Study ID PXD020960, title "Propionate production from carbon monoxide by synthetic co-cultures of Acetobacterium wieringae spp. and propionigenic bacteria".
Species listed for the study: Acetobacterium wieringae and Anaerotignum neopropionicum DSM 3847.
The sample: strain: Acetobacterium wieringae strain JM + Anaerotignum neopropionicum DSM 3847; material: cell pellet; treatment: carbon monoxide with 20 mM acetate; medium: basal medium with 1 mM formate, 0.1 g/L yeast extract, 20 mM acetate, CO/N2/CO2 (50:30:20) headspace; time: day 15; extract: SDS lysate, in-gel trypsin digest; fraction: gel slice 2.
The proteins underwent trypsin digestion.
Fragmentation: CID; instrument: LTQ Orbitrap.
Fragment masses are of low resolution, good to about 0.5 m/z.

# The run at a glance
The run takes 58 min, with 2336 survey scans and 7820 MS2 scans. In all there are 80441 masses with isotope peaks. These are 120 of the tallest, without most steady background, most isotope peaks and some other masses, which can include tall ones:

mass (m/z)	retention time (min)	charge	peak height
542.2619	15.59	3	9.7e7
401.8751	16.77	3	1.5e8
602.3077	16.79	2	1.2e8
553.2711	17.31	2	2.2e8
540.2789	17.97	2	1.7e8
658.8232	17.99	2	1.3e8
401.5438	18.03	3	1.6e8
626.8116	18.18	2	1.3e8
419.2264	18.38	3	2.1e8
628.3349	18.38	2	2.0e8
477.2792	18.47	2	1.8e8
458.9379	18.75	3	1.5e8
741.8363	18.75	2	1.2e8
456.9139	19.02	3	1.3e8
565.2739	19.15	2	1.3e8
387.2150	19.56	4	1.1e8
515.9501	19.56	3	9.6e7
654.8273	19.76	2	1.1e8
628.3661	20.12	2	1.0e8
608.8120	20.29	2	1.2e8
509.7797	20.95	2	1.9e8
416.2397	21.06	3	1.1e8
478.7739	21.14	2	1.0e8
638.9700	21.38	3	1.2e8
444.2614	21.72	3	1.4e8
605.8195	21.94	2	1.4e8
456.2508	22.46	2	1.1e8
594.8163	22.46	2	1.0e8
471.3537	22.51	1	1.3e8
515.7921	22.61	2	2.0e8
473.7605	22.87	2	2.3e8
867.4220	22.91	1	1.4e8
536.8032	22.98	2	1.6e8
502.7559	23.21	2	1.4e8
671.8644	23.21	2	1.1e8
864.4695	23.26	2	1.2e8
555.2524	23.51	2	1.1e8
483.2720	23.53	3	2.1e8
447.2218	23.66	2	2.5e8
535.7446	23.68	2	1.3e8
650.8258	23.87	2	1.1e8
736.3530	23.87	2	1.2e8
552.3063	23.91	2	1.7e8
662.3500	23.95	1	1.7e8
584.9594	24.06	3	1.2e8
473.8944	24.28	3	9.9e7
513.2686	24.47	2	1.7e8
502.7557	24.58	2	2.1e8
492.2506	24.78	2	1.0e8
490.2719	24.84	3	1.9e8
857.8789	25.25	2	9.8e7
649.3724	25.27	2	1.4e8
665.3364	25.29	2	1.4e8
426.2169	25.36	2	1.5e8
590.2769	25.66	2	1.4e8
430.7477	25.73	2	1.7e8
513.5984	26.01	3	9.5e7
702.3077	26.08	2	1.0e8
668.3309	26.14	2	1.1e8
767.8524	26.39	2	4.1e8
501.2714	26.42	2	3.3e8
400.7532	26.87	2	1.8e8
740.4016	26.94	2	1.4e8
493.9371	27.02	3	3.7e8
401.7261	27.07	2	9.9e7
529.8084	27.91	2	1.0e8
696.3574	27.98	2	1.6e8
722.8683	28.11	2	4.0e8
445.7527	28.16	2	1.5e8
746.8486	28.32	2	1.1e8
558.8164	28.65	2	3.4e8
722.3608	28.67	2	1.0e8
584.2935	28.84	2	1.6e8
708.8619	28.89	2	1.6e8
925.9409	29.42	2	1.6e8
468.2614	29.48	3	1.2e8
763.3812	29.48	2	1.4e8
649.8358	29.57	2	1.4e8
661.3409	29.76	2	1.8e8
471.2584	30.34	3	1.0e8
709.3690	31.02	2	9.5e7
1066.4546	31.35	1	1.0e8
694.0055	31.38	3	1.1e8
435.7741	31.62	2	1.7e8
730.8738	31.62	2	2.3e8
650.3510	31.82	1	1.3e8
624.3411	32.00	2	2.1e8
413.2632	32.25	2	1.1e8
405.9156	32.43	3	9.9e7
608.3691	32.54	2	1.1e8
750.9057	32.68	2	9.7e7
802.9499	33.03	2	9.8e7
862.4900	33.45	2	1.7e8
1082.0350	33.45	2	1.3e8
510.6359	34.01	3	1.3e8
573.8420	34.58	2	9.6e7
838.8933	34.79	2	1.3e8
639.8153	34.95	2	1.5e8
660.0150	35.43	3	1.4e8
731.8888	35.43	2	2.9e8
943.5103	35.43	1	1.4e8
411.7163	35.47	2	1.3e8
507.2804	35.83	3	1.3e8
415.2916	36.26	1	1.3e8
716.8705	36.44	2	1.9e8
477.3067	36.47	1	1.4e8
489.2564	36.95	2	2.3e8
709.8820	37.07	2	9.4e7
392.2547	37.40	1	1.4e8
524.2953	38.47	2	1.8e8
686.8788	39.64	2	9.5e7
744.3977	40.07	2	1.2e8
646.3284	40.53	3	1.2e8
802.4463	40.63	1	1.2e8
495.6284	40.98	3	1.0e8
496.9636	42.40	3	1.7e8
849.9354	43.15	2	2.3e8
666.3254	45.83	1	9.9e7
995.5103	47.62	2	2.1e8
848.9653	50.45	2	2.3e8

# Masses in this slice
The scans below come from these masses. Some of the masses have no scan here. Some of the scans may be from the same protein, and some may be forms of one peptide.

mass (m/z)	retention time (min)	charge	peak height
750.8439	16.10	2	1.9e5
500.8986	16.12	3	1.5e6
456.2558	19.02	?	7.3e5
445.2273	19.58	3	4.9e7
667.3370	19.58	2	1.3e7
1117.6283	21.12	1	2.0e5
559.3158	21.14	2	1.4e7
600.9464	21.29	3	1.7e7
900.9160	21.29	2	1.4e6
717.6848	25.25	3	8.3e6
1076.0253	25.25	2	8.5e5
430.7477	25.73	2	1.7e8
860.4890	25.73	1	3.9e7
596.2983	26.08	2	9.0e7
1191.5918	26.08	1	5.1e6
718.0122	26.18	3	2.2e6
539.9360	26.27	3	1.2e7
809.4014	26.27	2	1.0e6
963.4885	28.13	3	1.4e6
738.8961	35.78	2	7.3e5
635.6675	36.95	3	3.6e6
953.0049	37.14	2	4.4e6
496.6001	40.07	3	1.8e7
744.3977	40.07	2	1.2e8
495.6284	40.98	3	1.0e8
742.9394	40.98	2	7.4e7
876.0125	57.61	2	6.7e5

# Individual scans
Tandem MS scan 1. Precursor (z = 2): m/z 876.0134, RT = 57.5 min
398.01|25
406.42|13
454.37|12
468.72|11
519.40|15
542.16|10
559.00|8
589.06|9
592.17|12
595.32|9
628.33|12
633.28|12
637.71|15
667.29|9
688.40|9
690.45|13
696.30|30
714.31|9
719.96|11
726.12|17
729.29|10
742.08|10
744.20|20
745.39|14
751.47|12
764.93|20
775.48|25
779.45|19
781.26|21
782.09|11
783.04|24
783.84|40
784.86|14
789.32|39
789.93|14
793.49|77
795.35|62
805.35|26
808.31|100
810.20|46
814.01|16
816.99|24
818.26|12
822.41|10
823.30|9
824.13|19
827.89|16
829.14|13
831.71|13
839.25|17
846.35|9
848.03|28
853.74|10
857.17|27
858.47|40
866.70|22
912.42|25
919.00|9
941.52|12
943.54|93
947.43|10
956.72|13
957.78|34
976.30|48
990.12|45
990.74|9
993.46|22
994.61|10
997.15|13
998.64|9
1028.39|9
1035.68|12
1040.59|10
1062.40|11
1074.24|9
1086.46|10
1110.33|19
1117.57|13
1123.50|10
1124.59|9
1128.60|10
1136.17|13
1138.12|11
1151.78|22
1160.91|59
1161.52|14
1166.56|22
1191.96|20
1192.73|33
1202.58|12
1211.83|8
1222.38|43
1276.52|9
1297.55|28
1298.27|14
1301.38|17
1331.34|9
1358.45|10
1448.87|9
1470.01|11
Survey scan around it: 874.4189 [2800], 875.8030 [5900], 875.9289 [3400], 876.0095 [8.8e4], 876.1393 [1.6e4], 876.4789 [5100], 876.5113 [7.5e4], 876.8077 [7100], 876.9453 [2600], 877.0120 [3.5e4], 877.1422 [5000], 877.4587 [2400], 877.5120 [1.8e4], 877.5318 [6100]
Peptide candidates: unknown

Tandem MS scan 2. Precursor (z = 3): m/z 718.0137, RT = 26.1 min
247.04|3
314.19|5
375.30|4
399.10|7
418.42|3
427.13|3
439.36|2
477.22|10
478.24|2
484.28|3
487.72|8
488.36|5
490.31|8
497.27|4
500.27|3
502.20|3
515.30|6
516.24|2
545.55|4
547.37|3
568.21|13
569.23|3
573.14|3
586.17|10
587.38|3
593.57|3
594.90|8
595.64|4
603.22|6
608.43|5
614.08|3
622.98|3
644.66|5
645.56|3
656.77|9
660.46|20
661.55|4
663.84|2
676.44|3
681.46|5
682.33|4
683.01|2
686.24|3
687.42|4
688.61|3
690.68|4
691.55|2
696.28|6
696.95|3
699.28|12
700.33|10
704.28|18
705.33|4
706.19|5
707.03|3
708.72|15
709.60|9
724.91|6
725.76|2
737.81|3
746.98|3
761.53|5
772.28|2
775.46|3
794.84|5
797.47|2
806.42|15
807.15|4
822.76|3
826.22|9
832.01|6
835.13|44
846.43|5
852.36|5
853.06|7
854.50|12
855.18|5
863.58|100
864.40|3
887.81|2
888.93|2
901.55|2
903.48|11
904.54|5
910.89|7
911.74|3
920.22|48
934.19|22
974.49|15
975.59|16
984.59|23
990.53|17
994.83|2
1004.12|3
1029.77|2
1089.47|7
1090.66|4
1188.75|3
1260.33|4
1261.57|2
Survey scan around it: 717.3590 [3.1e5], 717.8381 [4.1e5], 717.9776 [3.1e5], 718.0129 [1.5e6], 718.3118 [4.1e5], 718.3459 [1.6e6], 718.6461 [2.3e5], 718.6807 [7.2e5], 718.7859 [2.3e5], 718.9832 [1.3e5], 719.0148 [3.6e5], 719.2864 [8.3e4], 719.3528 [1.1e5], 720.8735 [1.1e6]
Peptide candidates:
1) ALELGGYPEDKAM[Oxidation]TGIN[Deamidated]GGNK - 0.85
2) ALELGGYPEDKAM[Oxidation]TGINGGN[Deamidated]K - 0.10
The peaks do not settle the modification site.
From: Hydroxylamine reductase (hcp, A0A5D0WW18, Acetobacterium wieringae)
Fragment assignments (top candidate): [(314.19, "b3"), (375.30, "y4"), (484.28, "b5"), (490.31, "y5"), (656.77, "y19³⁺"), (660.46, "y7"), (661.55, "y7+i"), (704.28, "b7"), (705.33, "b7+i"), (761.53, "y8"), (806.42, "y15²⁺"), (826.22, "y16-H2O²⁺"), (835.13, "y16²⁺"), (854.50, "y17-H2O²⁺"), (863.58, "y17²⁺"), (920.22, "y18²⁺"), (975.59, "y19-H2O²⁺"), (984.59, "y19²⁺")]

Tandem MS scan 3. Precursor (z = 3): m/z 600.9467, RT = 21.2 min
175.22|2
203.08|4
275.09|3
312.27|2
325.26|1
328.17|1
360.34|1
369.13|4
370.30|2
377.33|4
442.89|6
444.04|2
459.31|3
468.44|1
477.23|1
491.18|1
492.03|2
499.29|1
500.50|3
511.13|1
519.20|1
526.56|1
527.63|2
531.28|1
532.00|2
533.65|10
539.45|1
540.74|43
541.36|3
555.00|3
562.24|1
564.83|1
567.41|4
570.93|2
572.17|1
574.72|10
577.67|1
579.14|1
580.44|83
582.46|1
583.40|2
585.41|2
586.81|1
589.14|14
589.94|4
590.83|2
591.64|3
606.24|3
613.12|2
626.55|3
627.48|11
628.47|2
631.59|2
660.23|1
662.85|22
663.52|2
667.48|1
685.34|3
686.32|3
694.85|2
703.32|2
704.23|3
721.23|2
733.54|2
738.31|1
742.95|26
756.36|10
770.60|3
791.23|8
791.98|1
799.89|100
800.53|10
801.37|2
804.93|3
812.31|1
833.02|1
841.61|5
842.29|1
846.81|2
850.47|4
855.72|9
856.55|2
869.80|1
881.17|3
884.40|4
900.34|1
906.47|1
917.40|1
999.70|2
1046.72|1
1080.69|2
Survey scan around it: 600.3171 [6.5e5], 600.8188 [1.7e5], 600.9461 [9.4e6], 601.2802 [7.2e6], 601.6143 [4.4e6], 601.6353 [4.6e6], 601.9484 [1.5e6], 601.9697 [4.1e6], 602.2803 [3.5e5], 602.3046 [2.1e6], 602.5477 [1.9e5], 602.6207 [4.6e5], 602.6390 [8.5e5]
Peptide candidates:
1) TTNC[Carbamidomethyl]IMPVKESYSDR - 0.99
From: Hydroxylamine reductase (hcp, A0A5D0WW18, Acetobacterium wieringae)
Fragment assignments: [(203.08, "b2"), (377.33, "y3"), (442.89, "y7²⁺"), (533.65, "y13³⁺"), (540.74, "y9²⁺"), (606.24, "y10²⁺"), (627.48, "y5"), (628.47, "y5+i"), (662.85, "y11²⁺"), (721.23, "b6"), (742.95, "y12²⁺"), (756.36, "y6"), (791.23, "y13-H2O²⁺ or y13-NH3²⁺"), (799.89, "y13²⁺"), (850.47, "y14²⁺"), (884.40, "y7"), (1080.69, "y9")]

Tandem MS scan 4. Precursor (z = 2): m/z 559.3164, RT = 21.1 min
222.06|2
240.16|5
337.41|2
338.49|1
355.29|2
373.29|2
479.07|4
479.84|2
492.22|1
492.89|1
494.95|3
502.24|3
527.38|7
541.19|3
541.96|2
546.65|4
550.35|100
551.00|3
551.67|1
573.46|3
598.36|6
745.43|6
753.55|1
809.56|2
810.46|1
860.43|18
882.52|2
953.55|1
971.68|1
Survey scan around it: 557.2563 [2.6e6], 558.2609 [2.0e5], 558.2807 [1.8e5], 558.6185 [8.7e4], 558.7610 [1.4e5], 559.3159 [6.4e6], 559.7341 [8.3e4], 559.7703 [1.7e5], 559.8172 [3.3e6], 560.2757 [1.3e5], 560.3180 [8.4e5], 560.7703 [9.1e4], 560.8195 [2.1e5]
Peptide candidates:
1) EKDFAPVIAK - 0.99
From: Hydroxylamine reductase (hcp, A0A5D0WW18, Acetobacterium wieringae)
Fragment assignments: [(240.16, "b2-H2O"), (355.29, "b3-H2O"), (494.95, "y9²⁺"), (502.24, "b4-H2O"), (527.38, "y5"), (550.35, "parent-H2O²⁺"), (598.36, "y6"), (745.43, "y7"), (860.43, "y8")]

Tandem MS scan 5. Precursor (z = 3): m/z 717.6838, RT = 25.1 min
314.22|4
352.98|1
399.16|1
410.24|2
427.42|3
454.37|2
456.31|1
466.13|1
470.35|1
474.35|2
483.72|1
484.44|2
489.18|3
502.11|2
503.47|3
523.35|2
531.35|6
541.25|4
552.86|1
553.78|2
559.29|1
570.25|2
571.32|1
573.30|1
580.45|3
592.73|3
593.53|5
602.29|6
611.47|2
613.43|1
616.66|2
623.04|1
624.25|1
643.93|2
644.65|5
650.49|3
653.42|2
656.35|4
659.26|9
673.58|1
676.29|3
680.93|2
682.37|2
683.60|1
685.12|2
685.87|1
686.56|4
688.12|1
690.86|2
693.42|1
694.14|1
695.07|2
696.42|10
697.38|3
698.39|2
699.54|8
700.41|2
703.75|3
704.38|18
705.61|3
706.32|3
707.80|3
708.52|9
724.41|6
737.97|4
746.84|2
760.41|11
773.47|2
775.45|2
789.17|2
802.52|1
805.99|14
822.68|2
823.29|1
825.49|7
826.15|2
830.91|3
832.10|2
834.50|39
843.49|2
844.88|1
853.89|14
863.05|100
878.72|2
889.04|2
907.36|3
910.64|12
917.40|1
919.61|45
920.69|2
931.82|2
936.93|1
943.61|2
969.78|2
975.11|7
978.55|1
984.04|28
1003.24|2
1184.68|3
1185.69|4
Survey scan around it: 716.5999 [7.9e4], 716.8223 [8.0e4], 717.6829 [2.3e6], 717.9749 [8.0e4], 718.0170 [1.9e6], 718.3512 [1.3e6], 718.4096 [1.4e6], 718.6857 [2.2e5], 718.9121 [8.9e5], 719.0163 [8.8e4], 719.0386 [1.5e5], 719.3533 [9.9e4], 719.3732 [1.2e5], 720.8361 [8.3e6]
Compared with scan 2, the neutral mass is about 0.99 Da lighter. The peaks in common include that scan's b3, b5, b7 and y15²⁺.
Peptide candidates:
1) ALELGGYPEDKAM[Oxidation]TGINGGNK - 0.99
From: Hydroxylamine reductase (hcp, A0A5D0WW18, Acetobacterium wieringae)
Fragment assignments: [(314.22, "b3"), (484.44, "b5"), (489.18, "y5"), (541.25, "b6"), (659.26, "y7"), (696.42, "b13²⁺"), (704.38, "b7"), (724.41, "y14²⁺"), (746.84, "b14²⁺"), (760.41, "y8"), (805.99, "y15²⁺"), (834.50, "y16²⁺"), (853.89, "y17-H2O²⁺"), (863.05, "y17²⁺"), (889.04, "b17²⁺"), (907.36, "y9"), (910.64, "y18-H2O²⁺"), (919.61, "y18²⁺"), (984.04, "y19²⁺")]

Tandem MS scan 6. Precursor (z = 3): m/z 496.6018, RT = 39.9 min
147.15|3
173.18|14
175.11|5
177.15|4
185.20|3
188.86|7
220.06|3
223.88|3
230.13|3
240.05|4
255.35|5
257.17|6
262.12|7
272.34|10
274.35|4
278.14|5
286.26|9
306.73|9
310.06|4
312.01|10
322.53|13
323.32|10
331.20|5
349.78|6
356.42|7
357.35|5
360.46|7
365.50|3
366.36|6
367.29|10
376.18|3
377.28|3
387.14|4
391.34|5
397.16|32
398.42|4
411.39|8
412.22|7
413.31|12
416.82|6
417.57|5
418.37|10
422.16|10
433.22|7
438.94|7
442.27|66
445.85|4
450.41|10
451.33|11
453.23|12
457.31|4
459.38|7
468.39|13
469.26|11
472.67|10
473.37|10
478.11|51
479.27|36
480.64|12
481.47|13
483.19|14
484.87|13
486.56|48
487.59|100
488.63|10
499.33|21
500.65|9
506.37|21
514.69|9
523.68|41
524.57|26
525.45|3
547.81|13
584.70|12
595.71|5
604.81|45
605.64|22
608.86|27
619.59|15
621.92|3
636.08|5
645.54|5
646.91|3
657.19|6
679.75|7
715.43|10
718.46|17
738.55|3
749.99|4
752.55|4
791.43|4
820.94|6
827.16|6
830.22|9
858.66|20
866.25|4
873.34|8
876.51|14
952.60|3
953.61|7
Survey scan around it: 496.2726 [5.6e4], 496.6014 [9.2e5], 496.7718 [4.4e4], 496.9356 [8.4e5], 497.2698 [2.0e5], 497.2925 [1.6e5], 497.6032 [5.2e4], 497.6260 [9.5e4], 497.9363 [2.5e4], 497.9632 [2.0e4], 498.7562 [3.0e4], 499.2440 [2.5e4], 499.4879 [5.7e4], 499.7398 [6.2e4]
Peptide candidates:
1) FNDLDLGTIGGLPR - 0.99
From: Hydroxylamine reductase (hcp, A0A5D0WW18, Acetobacterium wieringae)
Fragment assignments: [(175.11, "y1"), (262.12, "b2"), (272.34, "y2"), (306.73, "y6²⁺"), (367.29, "y3-H2O"), (442.27, "y4"), (486.56, "b9-H2O²⁺"), (499.33, "y5"), (523.68, "b10²⁺"), (608.86, "b12²⁺"), (718.46, "b6"), (876.51, "b8")]

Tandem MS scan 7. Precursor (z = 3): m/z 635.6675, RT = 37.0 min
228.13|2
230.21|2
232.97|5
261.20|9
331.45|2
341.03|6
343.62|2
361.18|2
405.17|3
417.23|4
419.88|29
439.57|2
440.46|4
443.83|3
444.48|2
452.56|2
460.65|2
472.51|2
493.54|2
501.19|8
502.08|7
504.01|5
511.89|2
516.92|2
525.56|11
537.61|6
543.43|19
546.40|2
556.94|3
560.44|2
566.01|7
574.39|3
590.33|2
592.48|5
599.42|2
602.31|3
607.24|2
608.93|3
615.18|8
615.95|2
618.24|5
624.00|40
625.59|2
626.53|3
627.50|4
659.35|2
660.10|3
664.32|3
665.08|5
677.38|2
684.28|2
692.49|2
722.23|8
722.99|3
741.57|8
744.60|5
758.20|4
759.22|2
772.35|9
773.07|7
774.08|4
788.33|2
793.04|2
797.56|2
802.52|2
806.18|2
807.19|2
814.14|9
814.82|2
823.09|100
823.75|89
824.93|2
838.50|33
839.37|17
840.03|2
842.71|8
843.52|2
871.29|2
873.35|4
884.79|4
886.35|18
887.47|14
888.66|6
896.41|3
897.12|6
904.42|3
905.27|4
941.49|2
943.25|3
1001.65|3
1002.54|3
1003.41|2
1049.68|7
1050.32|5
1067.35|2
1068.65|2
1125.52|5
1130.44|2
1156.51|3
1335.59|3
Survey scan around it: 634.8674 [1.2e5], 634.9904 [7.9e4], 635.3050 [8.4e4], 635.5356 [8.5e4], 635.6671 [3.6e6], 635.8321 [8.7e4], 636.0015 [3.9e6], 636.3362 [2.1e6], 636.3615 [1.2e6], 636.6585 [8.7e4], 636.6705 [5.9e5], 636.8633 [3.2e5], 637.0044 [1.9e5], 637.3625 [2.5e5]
Peptide candidates:
1) IFTTDVVQYPGMIHVGK - 0.99
From: Hydroxylamine reductase (hcp, A0A5D0WW18, Acetobacterium wieringae)
Fragment assignments: [(261.20, "b2"), (419.88, "y8²⁺"), (440.46, "y4"), (525.56, "b9-H2O²⁺"), (543.43, "y15-H2O³⁺ or y15-NH3³⁺"), (659.35, "b6-H2O"), (677.38, "b6"), (722.23, "y13²⁺"), (741.57, "y7"), (772.35, "y14²⁺"), (814.14, "y15-H2O²⁺"), (823.09, "y15²⁺"), (838.50, "y8"), (839.37, "y8+i"), (842.71, "b15-H2O²⁺"), (904.42, "b8"), (1001.65, "y9")]

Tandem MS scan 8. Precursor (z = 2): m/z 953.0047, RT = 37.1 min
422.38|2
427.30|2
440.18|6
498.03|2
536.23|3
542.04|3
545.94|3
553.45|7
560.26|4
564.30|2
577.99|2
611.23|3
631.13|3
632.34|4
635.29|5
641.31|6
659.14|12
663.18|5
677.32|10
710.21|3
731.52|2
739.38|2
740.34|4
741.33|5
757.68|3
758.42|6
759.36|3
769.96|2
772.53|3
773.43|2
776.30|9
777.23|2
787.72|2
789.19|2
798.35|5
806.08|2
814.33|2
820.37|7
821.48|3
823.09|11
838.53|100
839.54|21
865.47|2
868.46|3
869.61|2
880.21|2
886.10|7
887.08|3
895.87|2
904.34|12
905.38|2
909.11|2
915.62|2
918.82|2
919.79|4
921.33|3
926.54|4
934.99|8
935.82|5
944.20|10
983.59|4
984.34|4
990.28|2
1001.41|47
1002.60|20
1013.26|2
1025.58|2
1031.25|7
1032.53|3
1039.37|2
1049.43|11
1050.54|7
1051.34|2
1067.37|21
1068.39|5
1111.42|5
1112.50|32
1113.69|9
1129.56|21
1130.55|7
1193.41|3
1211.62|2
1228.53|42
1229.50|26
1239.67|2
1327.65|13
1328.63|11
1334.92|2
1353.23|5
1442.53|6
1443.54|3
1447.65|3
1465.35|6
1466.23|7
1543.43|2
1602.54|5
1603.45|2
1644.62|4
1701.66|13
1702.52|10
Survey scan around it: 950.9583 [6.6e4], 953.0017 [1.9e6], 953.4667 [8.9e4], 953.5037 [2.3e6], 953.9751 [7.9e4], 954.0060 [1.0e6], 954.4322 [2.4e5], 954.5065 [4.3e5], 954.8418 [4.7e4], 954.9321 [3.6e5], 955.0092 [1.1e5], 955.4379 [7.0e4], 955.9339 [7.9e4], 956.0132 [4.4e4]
Same neutral mass as scan 7, at another charge and at about the same time. Recurring here: scan 7's b6, b8, y4, y7, y8, y9 and y15²⁺.
Peptide candidates:
1) IFTTDVVQYPGMIHVGK - 0.99
From: Hydroxylamine reductase (hcp, A0A5D0WW18, Acetobacterium wieringae)
Fragment assignments: [(440.18, "y4"), (536.23, "y5-NH3"), (560.26, "b5-H2O"), (659.14, "b6-H2O"), (677.32, "b6"), (741.33, "y7"), (758.42, "b7-H2O"), (759.36, "b7-H2O+i"), (776.30, "b7"), (777.23, "b7+i"), (820.37, "y8-H2O"), (821.48, "y8-H2O+i"), (823.09, "y15²⁺"), (838.53, "y8"), (839.54, "y8+i"), (904.34, "b8"), (905.38, "b8+i"), (944.20, "parent-H2O²⁺"), (1001.41, "y9"), (1002.60, "y9+i"), (1049.43, "b9-H2O"), (1067.37, "b9"), (1068.39, "b9+i"), (1111.42, "y10-H2O"), (1112.50, "y10-NH3"), (1113.69, "y10-NH3+i"), (1129.56, "y10"), (1130.55, "y10+i"), (1211.62, "y11-NH3"), (1228.53, "y11"), (1229.50, "y11+i"), (1327.65, "y12"), (1328.63, "y12+i"), (1447.65, "b13-H2O"), (1701.66, "b15"), (1702.52, "b15+i")]

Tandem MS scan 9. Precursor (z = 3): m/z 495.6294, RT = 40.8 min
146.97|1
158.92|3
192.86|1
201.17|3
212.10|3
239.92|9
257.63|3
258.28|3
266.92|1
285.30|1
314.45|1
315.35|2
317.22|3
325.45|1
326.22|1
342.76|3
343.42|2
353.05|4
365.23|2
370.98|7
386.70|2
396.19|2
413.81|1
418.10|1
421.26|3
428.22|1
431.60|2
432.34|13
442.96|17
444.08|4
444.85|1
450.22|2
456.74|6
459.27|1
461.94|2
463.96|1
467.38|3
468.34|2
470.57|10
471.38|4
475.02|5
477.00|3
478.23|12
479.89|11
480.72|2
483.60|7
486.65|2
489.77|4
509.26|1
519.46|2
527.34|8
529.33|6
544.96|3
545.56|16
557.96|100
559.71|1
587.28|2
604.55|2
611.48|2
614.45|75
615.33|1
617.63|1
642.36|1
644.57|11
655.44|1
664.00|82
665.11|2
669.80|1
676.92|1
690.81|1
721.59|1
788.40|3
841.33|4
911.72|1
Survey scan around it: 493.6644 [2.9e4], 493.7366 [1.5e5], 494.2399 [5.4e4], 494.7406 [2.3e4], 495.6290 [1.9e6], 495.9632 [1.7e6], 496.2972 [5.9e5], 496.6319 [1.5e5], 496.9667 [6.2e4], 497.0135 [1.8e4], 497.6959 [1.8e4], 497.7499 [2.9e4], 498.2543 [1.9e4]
Peptide candidates:
1) GTVLGVADKVIDAVK - 0.99
From: Hydroxylamine reductase (hcp, A0A5D0WW18, Acetobacterium wieringae)
Fragment assignments: [(317.22, "y3"), (421.26, "b9²⁺"), (432.34, "y4"), (442.96, "y13³⁺"), (479.89, "y9²⁺"), (489.77, "parent-H2O³⁺"), (529.33, "y10²⁺"), (545.56, "y5"), (557.96, "y11²⁺"), (614.45, "y12²⁺"), (644.57, "y6"), (664.00, "y13²⁺"), (841.33, "b9")]

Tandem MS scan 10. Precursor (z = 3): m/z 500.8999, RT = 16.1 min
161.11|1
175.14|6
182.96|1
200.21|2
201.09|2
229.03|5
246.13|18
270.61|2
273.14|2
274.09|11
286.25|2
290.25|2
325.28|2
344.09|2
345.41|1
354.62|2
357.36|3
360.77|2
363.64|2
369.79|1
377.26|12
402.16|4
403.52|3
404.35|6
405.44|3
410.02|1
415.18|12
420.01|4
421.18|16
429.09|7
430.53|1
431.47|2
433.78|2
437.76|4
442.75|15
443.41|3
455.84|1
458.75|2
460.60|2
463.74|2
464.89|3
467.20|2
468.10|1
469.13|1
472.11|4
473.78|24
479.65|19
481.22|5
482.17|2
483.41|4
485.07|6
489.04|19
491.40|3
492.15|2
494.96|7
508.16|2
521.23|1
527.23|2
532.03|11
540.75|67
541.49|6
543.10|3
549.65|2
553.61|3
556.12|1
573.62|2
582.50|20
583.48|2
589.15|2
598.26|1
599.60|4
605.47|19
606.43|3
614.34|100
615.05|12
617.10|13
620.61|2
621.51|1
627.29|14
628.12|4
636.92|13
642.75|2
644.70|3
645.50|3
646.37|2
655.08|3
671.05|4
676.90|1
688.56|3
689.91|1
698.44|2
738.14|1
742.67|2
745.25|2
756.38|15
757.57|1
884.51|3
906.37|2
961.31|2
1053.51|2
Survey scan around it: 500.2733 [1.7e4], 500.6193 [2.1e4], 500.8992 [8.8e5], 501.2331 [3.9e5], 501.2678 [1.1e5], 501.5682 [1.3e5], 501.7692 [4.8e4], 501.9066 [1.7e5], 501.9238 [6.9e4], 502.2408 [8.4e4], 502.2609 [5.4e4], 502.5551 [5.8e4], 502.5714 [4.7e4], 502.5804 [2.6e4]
Against scan 3, this peptide measures about 300.14 Da lighter. The peaks in common include that scan's y3, y5, y6, y7, y7²⁺ and y9²⁺. Shifted by that mass: scan 3's b6 to 421.18 (b3 here).
Peptide candidates:
1) C[Carbamidomethyl]IM[Oxidation]PVKESYSDR - 0.99
From: Hydroxylamine reductase (hcp, A0A5D0WW18, Acetobacterium wieringae)
Fragment assignments: [(175.14, "y1"), (246.13, "a2"), (273.14, "y2-NH3"), (274.09, "b2"), (377.26, "y3"), (421.18, "b3"), (437.76, "b7²⁺"), (442.75, "y7²⁺"), (481.22, "b8²⁺"), (532.03, "y9-H2O²⁺"), (540.75, "y9²⁺"), (605.47, "y10-H2O²⁺"), (614.34, "y10²⁺"), (627.29, "y5"), (628.12, "y5+i"), (671.05, "y11²⁺"), (756.38, "y6"), (757.57, "y6+i"), (884.51, "y7")]

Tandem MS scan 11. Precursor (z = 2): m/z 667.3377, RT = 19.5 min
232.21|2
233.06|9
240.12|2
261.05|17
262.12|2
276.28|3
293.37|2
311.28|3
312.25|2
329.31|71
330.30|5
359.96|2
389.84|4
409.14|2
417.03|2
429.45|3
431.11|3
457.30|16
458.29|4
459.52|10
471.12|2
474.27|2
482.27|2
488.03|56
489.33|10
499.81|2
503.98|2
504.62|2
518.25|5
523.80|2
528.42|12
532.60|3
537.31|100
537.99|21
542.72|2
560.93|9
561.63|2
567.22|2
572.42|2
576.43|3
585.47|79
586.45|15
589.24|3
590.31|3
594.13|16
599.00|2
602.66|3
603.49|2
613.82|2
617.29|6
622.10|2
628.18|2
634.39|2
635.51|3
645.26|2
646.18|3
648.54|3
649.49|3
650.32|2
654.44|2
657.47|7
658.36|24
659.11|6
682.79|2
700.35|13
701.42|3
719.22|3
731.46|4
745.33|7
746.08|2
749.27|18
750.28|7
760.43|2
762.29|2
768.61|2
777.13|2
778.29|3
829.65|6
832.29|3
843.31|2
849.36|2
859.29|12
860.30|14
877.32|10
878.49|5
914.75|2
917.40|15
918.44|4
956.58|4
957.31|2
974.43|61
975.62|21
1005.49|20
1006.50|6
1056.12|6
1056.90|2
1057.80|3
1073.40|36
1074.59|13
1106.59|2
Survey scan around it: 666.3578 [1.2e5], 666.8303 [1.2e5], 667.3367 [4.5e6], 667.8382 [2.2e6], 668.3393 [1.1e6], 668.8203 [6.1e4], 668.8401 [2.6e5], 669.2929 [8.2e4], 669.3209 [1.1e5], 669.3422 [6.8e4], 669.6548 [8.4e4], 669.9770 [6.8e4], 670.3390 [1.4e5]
Peptide candidates:
1) FLVGGC[Carbamidomethyl]DGAKPGR - 0.99
From: Hydroxylamine reductase (hcp, A0A5D0WW18, Acetobacterium wieringae)
Fragment assignments: [(233.06, "a2"), (261.05, "b2"), (329.31, "y3"), (457.30, "y4"), (458.29, "y4+i"), (459.52, "y9²⁺"), (488.03, "y10²⁺"), (528.42, "y5 or y11-H2O²⁺"), (537.31, "y11²⁺"), (585.47, "y6"), (586.45, "y6+i"), (594.13, "y12²⁺"), (634.39, "b6"), (658.36, "parent-H2O²⁺"), (700.35, "y7"), (701.42, "y7+i"), (749.27, "b7"), (750.28, "b7+i"), (778.29, "a8"), (859.29, "b9-H2O"), (860.30, "y8"), (877.32, "b9"), (878.49, "b9+i"), (917.40, "y9"), (918.44, "y9+i"), (974.43, "y10"), (975.62, "y10+i"), (1005.49, "b10"), (1006.50, "b10+i"), (1073.40, "y11"), (1074.59, "y11+i")]

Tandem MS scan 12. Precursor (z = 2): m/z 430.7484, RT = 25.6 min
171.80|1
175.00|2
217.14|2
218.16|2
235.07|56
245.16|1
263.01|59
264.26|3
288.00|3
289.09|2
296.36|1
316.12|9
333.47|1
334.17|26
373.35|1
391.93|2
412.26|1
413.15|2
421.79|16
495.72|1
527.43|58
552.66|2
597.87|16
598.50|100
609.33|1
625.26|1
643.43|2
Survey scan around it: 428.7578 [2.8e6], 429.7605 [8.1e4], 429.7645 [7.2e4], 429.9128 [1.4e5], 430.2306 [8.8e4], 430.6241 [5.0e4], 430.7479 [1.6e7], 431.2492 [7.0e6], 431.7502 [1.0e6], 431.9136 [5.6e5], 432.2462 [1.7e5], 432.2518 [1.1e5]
Peptide candidates:
1) DFAPVIAK - 0.99
From: Hydroxylamine reductase (hcp, A0A5D0WW18, Acetobacterium wieringae)
Fragment assignments: [(235.07, "a2"), (263.01, "b2"), (316.12, "b3-H2O"), (334.17, "b3"), (413.15, "b4-H2O"), (421.79, "parent-H2O²⁺"), (527.43, "y5"), (598.50, "y6"), (643.43, "b6")]

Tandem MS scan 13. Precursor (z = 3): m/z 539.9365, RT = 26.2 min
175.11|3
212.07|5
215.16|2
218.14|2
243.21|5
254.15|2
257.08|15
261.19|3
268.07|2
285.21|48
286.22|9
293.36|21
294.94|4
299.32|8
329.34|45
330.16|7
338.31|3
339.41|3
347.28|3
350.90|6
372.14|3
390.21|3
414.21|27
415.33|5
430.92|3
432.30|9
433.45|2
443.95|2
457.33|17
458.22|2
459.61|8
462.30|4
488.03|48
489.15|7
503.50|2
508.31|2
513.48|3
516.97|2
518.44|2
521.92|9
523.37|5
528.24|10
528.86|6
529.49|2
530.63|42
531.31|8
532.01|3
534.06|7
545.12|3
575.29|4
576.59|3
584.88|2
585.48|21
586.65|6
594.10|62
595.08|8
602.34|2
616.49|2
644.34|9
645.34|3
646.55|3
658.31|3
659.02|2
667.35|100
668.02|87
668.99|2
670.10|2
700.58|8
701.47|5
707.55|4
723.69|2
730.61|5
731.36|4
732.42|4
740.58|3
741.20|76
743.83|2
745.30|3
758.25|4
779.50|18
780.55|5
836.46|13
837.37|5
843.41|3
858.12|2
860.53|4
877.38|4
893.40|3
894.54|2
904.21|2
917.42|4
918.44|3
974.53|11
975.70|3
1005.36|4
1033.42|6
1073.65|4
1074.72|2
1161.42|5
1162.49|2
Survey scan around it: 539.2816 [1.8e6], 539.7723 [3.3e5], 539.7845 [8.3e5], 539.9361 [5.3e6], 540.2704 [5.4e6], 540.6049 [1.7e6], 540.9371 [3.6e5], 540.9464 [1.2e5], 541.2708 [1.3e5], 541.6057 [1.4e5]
Relative to scan 11, this peptide measures about 284.13 Da heavier. Shared peaks include that scan's y4, y6, y8, y9, y10, y10²⁺, y11 and y12²⁺.
Peptide candidates:
1) HFFLVGGC[Carbamidomethyl]DGAKPGR - 0.99
From: Hydroxylamine reductase (hcp, A0A5D0WW18, Acetobacterium wieringae)
Fragment assignments: [(175.11, "y1"), (215.16, "y2-NH3"), (257.08, "a2"), (285.21, "b2"), (293.36, "y6²⁺"), (329.34, "y3"), (350.90, "y7²⁺"), (414.21, "b3-H2O"), (415.33, "b3-H2O+i"), (432.30, "b3"), (433.45, "b3+i"), (457.33, "y4"), (458.22, "y4+i"), (459.61, "y9²⁺ or b8²⁺"), (488.03, "y10²⁺"), (585.48, "y6"), (586.65, "y6+i"), (594.10, "y12²⁺"), (644.34, "b5"), (667.35, "y13²⁺"), (741.20, "y14²⁺"), (860.53, "y8"), (917.42, "y9"), (974.53, "y10"), (975.70, "y10+i"), (1073.65, "y11"), (1074.72, "y11+i")]

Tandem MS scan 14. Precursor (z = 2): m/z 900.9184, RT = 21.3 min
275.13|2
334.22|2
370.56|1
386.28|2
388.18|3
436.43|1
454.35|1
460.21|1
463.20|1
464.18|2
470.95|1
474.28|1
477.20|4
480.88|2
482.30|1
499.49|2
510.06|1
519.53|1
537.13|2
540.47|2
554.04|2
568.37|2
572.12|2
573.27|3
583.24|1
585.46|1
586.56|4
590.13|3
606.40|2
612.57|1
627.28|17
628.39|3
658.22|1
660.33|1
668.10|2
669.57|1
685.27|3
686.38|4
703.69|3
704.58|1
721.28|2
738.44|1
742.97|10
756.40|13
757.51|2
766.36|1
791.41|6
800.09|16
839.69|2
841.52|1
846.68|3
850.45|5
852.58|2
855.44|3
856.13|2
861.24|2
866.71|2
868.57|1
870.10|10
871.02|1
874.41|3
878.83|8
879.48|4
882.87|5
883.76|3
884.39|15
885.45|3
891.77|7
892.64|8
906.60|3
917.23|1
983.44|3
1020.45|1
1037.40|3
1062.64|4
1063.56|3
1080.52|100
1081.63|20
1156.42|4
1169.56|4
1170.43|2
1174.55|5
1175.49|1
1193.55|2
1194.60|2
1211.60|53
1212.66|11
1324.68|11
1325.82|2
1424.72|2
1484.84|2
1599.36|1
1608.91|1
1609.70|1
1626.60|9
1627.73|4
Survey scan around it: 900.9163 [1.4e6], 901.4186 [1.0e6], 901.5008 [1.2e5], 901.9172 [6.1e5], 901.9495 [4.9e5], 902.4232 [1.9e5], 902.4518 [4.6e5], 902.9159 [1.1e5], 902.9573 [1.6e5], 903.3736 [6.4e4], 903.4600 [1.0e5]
Same neutral mass as scan 3, in a different charge state and at about the same time. The peaks in common include scan 3's y5, y6, y7, y9, y10²⁺, y12²⁺, y13²⁺ and y14²⁺.
Peptide candidates:
1) TTNC[Carbamidomethyl]IMPVKESYSDR - 0.99
From: Hydroxylamine reductase (hcp, A0A5D0WW18, Acetobacterium wieringae)
Fragment assignments: [(477.20, "b4"), (572.12, "b5-H2O"), (573.27, "b5-NH3"), (590.13, "b5"), (606.40, "y10²⁺"), (627.28, "y5"), (628.39, "y5+i"), (721.28, "b6"), (742.97, "y12²⁺"), (756.40, "y6"), (757.51, "y6+i"), (800.09, "y13²⁺"), (850.45, "y14²⁺"), (884.39, "y7"), (885.45, "y7+i"), (892.64, "parent-NH3²⁺"), (983.44, "y8"), (1062.64, "y9-H2O"), (1080.52, "y9"), (1081.63, "y9+i"), (1174.55, "b10"), (1175.49, "b10+i"), (1193.55, "y10-H2O"), (1211.60, "y10"), (1212.66, "y10+i"), (1324.68, "y11"), (1325.82, "y11+i"), (1424.72, "b12"), (1484.84, "y12"), (1626.60, "b14"), (1627.73, "b14+i")]

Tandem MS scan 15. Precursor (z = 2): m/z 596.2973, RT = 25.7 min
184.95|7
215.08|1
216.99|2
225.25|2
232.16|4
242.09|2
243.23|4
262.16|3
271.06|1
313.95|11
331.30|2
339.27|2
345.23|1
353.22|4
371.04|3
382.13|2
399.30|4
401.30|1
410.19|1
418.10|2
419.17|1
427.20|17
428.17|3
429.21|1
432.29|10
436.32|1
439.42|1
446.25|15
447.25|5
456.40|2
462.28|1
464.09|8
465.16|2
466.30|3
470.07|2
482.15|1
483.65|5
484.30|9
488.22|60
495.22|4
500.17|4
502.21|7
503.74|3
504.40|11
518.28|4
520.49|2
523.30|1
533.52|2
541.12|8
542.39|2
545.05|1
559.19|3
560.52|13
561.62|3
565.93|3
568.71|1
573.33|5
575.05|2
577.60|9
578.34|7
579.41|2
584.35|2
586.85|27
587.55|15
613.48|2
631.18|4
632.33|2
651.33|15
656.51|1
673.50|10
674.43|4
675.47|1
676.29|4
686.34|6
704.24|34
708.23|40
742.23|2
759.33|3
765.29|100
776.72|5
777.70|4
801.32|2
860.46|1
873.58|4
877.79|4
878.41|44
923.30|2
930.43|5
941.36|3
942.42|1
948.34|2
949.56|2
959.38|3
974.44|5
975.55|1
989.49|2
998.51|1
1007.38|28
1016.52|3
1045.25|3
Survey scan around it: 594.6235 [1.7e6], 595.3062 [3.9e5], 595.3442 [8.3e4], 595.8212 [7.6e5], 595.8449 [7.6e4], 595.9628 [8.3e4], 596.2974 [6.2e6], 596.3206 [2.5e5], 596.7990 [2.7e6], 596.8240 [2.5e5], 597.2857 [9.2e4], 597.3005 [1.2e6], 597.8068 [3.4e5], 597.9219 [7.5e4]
Relative to scan 5, this peptide measures about 959.45 Da lighter. The peaks in common include scan 5's b3, b5, b6 and b7. Shifted by that mass, divided by the ion's charge: scan 5's y19²⁺ to 504.40 (y9²⁺ here).
Peptide candidates:
1) ALELGGYPEDK - 0.99
From: Hydroxylamine reductase (hcp, A0A5D0WW18, Acetobacterium wieringae)
Fragment assignments: [(184.95, "b2"), (262.16, "y2"), (313.95, "b3"), (399.30, "a4"), (427.20, "b4"), (428.17, "b4+i"), (466.30, "b5-H2O"), (470.07, "y4-H2O"), (484.30, "b5"), (488.22, "y4"), (504.40, "y9²⁺"), (541.12, "b6"), (560.52, "y10²⁺"), (587.55, "parent-H2O²⁺"), (651.33, "y5"), (686.34, "b7-H2O"), (704.24, "b7"), (708.23, "y6"), (765.29, "y7"), (878.41, "y8"), (930.43, "b9"), (989.49, "y9-H2O"), (1007.38, "y9")]

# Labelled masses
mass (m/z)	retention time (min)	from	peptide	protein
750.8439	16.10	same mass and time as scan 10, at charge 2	C[Carbamidomethyl]IM[Oxidation]PVKESYSDR	hcp
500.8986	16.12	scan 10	C[Carbamidomethyl]IM[Oxidation]PVKESYSDR	hcp
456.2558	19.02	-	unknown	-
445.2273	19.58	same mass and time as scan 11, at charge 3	FLVGGC[Carbamidomethyl]DGAKPGR	hcp
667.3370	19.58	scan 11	FLVGGC[Carbamidomethyl]DGAKPGR	hcp
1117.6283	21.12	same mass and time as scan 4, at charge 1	EKDFAPVIAK	hcp
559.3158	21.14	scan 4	EKDFAPVIAK	hcp
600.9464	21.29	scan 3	TTNC[Carbamidomethyl]IMPVKESYSDR	hcp
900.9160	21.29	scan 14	TTNC[Carbamidomethyl]IMPVKESYSDR	hcp
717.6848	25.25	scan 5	ALELGGYPEDKAM[Oxidation]TGINGGNK	hcp
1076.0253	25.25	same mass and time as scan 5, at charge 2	ALELGGYPEDKAM[Oxidation]TGINGGNK	hcp
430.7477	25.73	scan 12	DFAPVIAK	hcp
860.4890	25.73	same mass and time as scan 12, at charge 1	DFAPVIAK	hcp
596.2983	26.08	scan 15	ALELGGYPEDK	hcp
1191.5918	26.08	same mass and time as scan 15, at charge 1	ALELGGYPEDK	hcp
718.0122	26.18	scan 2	ALELGGYPEDKAM[Oxidation]TGIN[Deamidated]GGNK (site uncertain)	hcp
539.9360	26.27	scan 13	HFFLVGGC[Carbamidomethyl]DGAKPGR	hcp
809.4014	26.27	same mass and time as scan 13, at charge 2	HFFLVGGC[Carbamidomethyl]DGAKPGR	hcp
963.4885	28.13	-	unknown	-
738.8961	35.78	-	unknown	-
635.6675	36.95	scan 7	IFTTDVVQYPGMIHVGK	hcp
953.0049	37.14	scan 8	IFTTDVVQYPGMIHVGK	hcp
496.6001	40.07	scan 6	FNDLDLGTIGGLPR	hcp
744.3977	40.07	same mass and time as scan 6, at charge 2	FNDLDLGTIGGLPR	hcp
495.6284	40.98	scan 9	GTVLGVADKVIDAVK	hcp
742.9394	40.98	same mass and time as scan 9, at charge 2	GTVLGVADKVIDAVK	hcp
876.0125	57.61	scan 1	unknown	-

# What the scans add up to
- Scans 2, 3, 4, 5, 6, 7, 8, 9, 10, 11, 12, 13, 14 and 15: 11 peptides of Hydroxylamine reductase (hcp, A0A5D0WW18, Acetobacterium wieringae). These scans cover residues 277-339, 347-361, 367-381 and 407-420 of its 520 residues.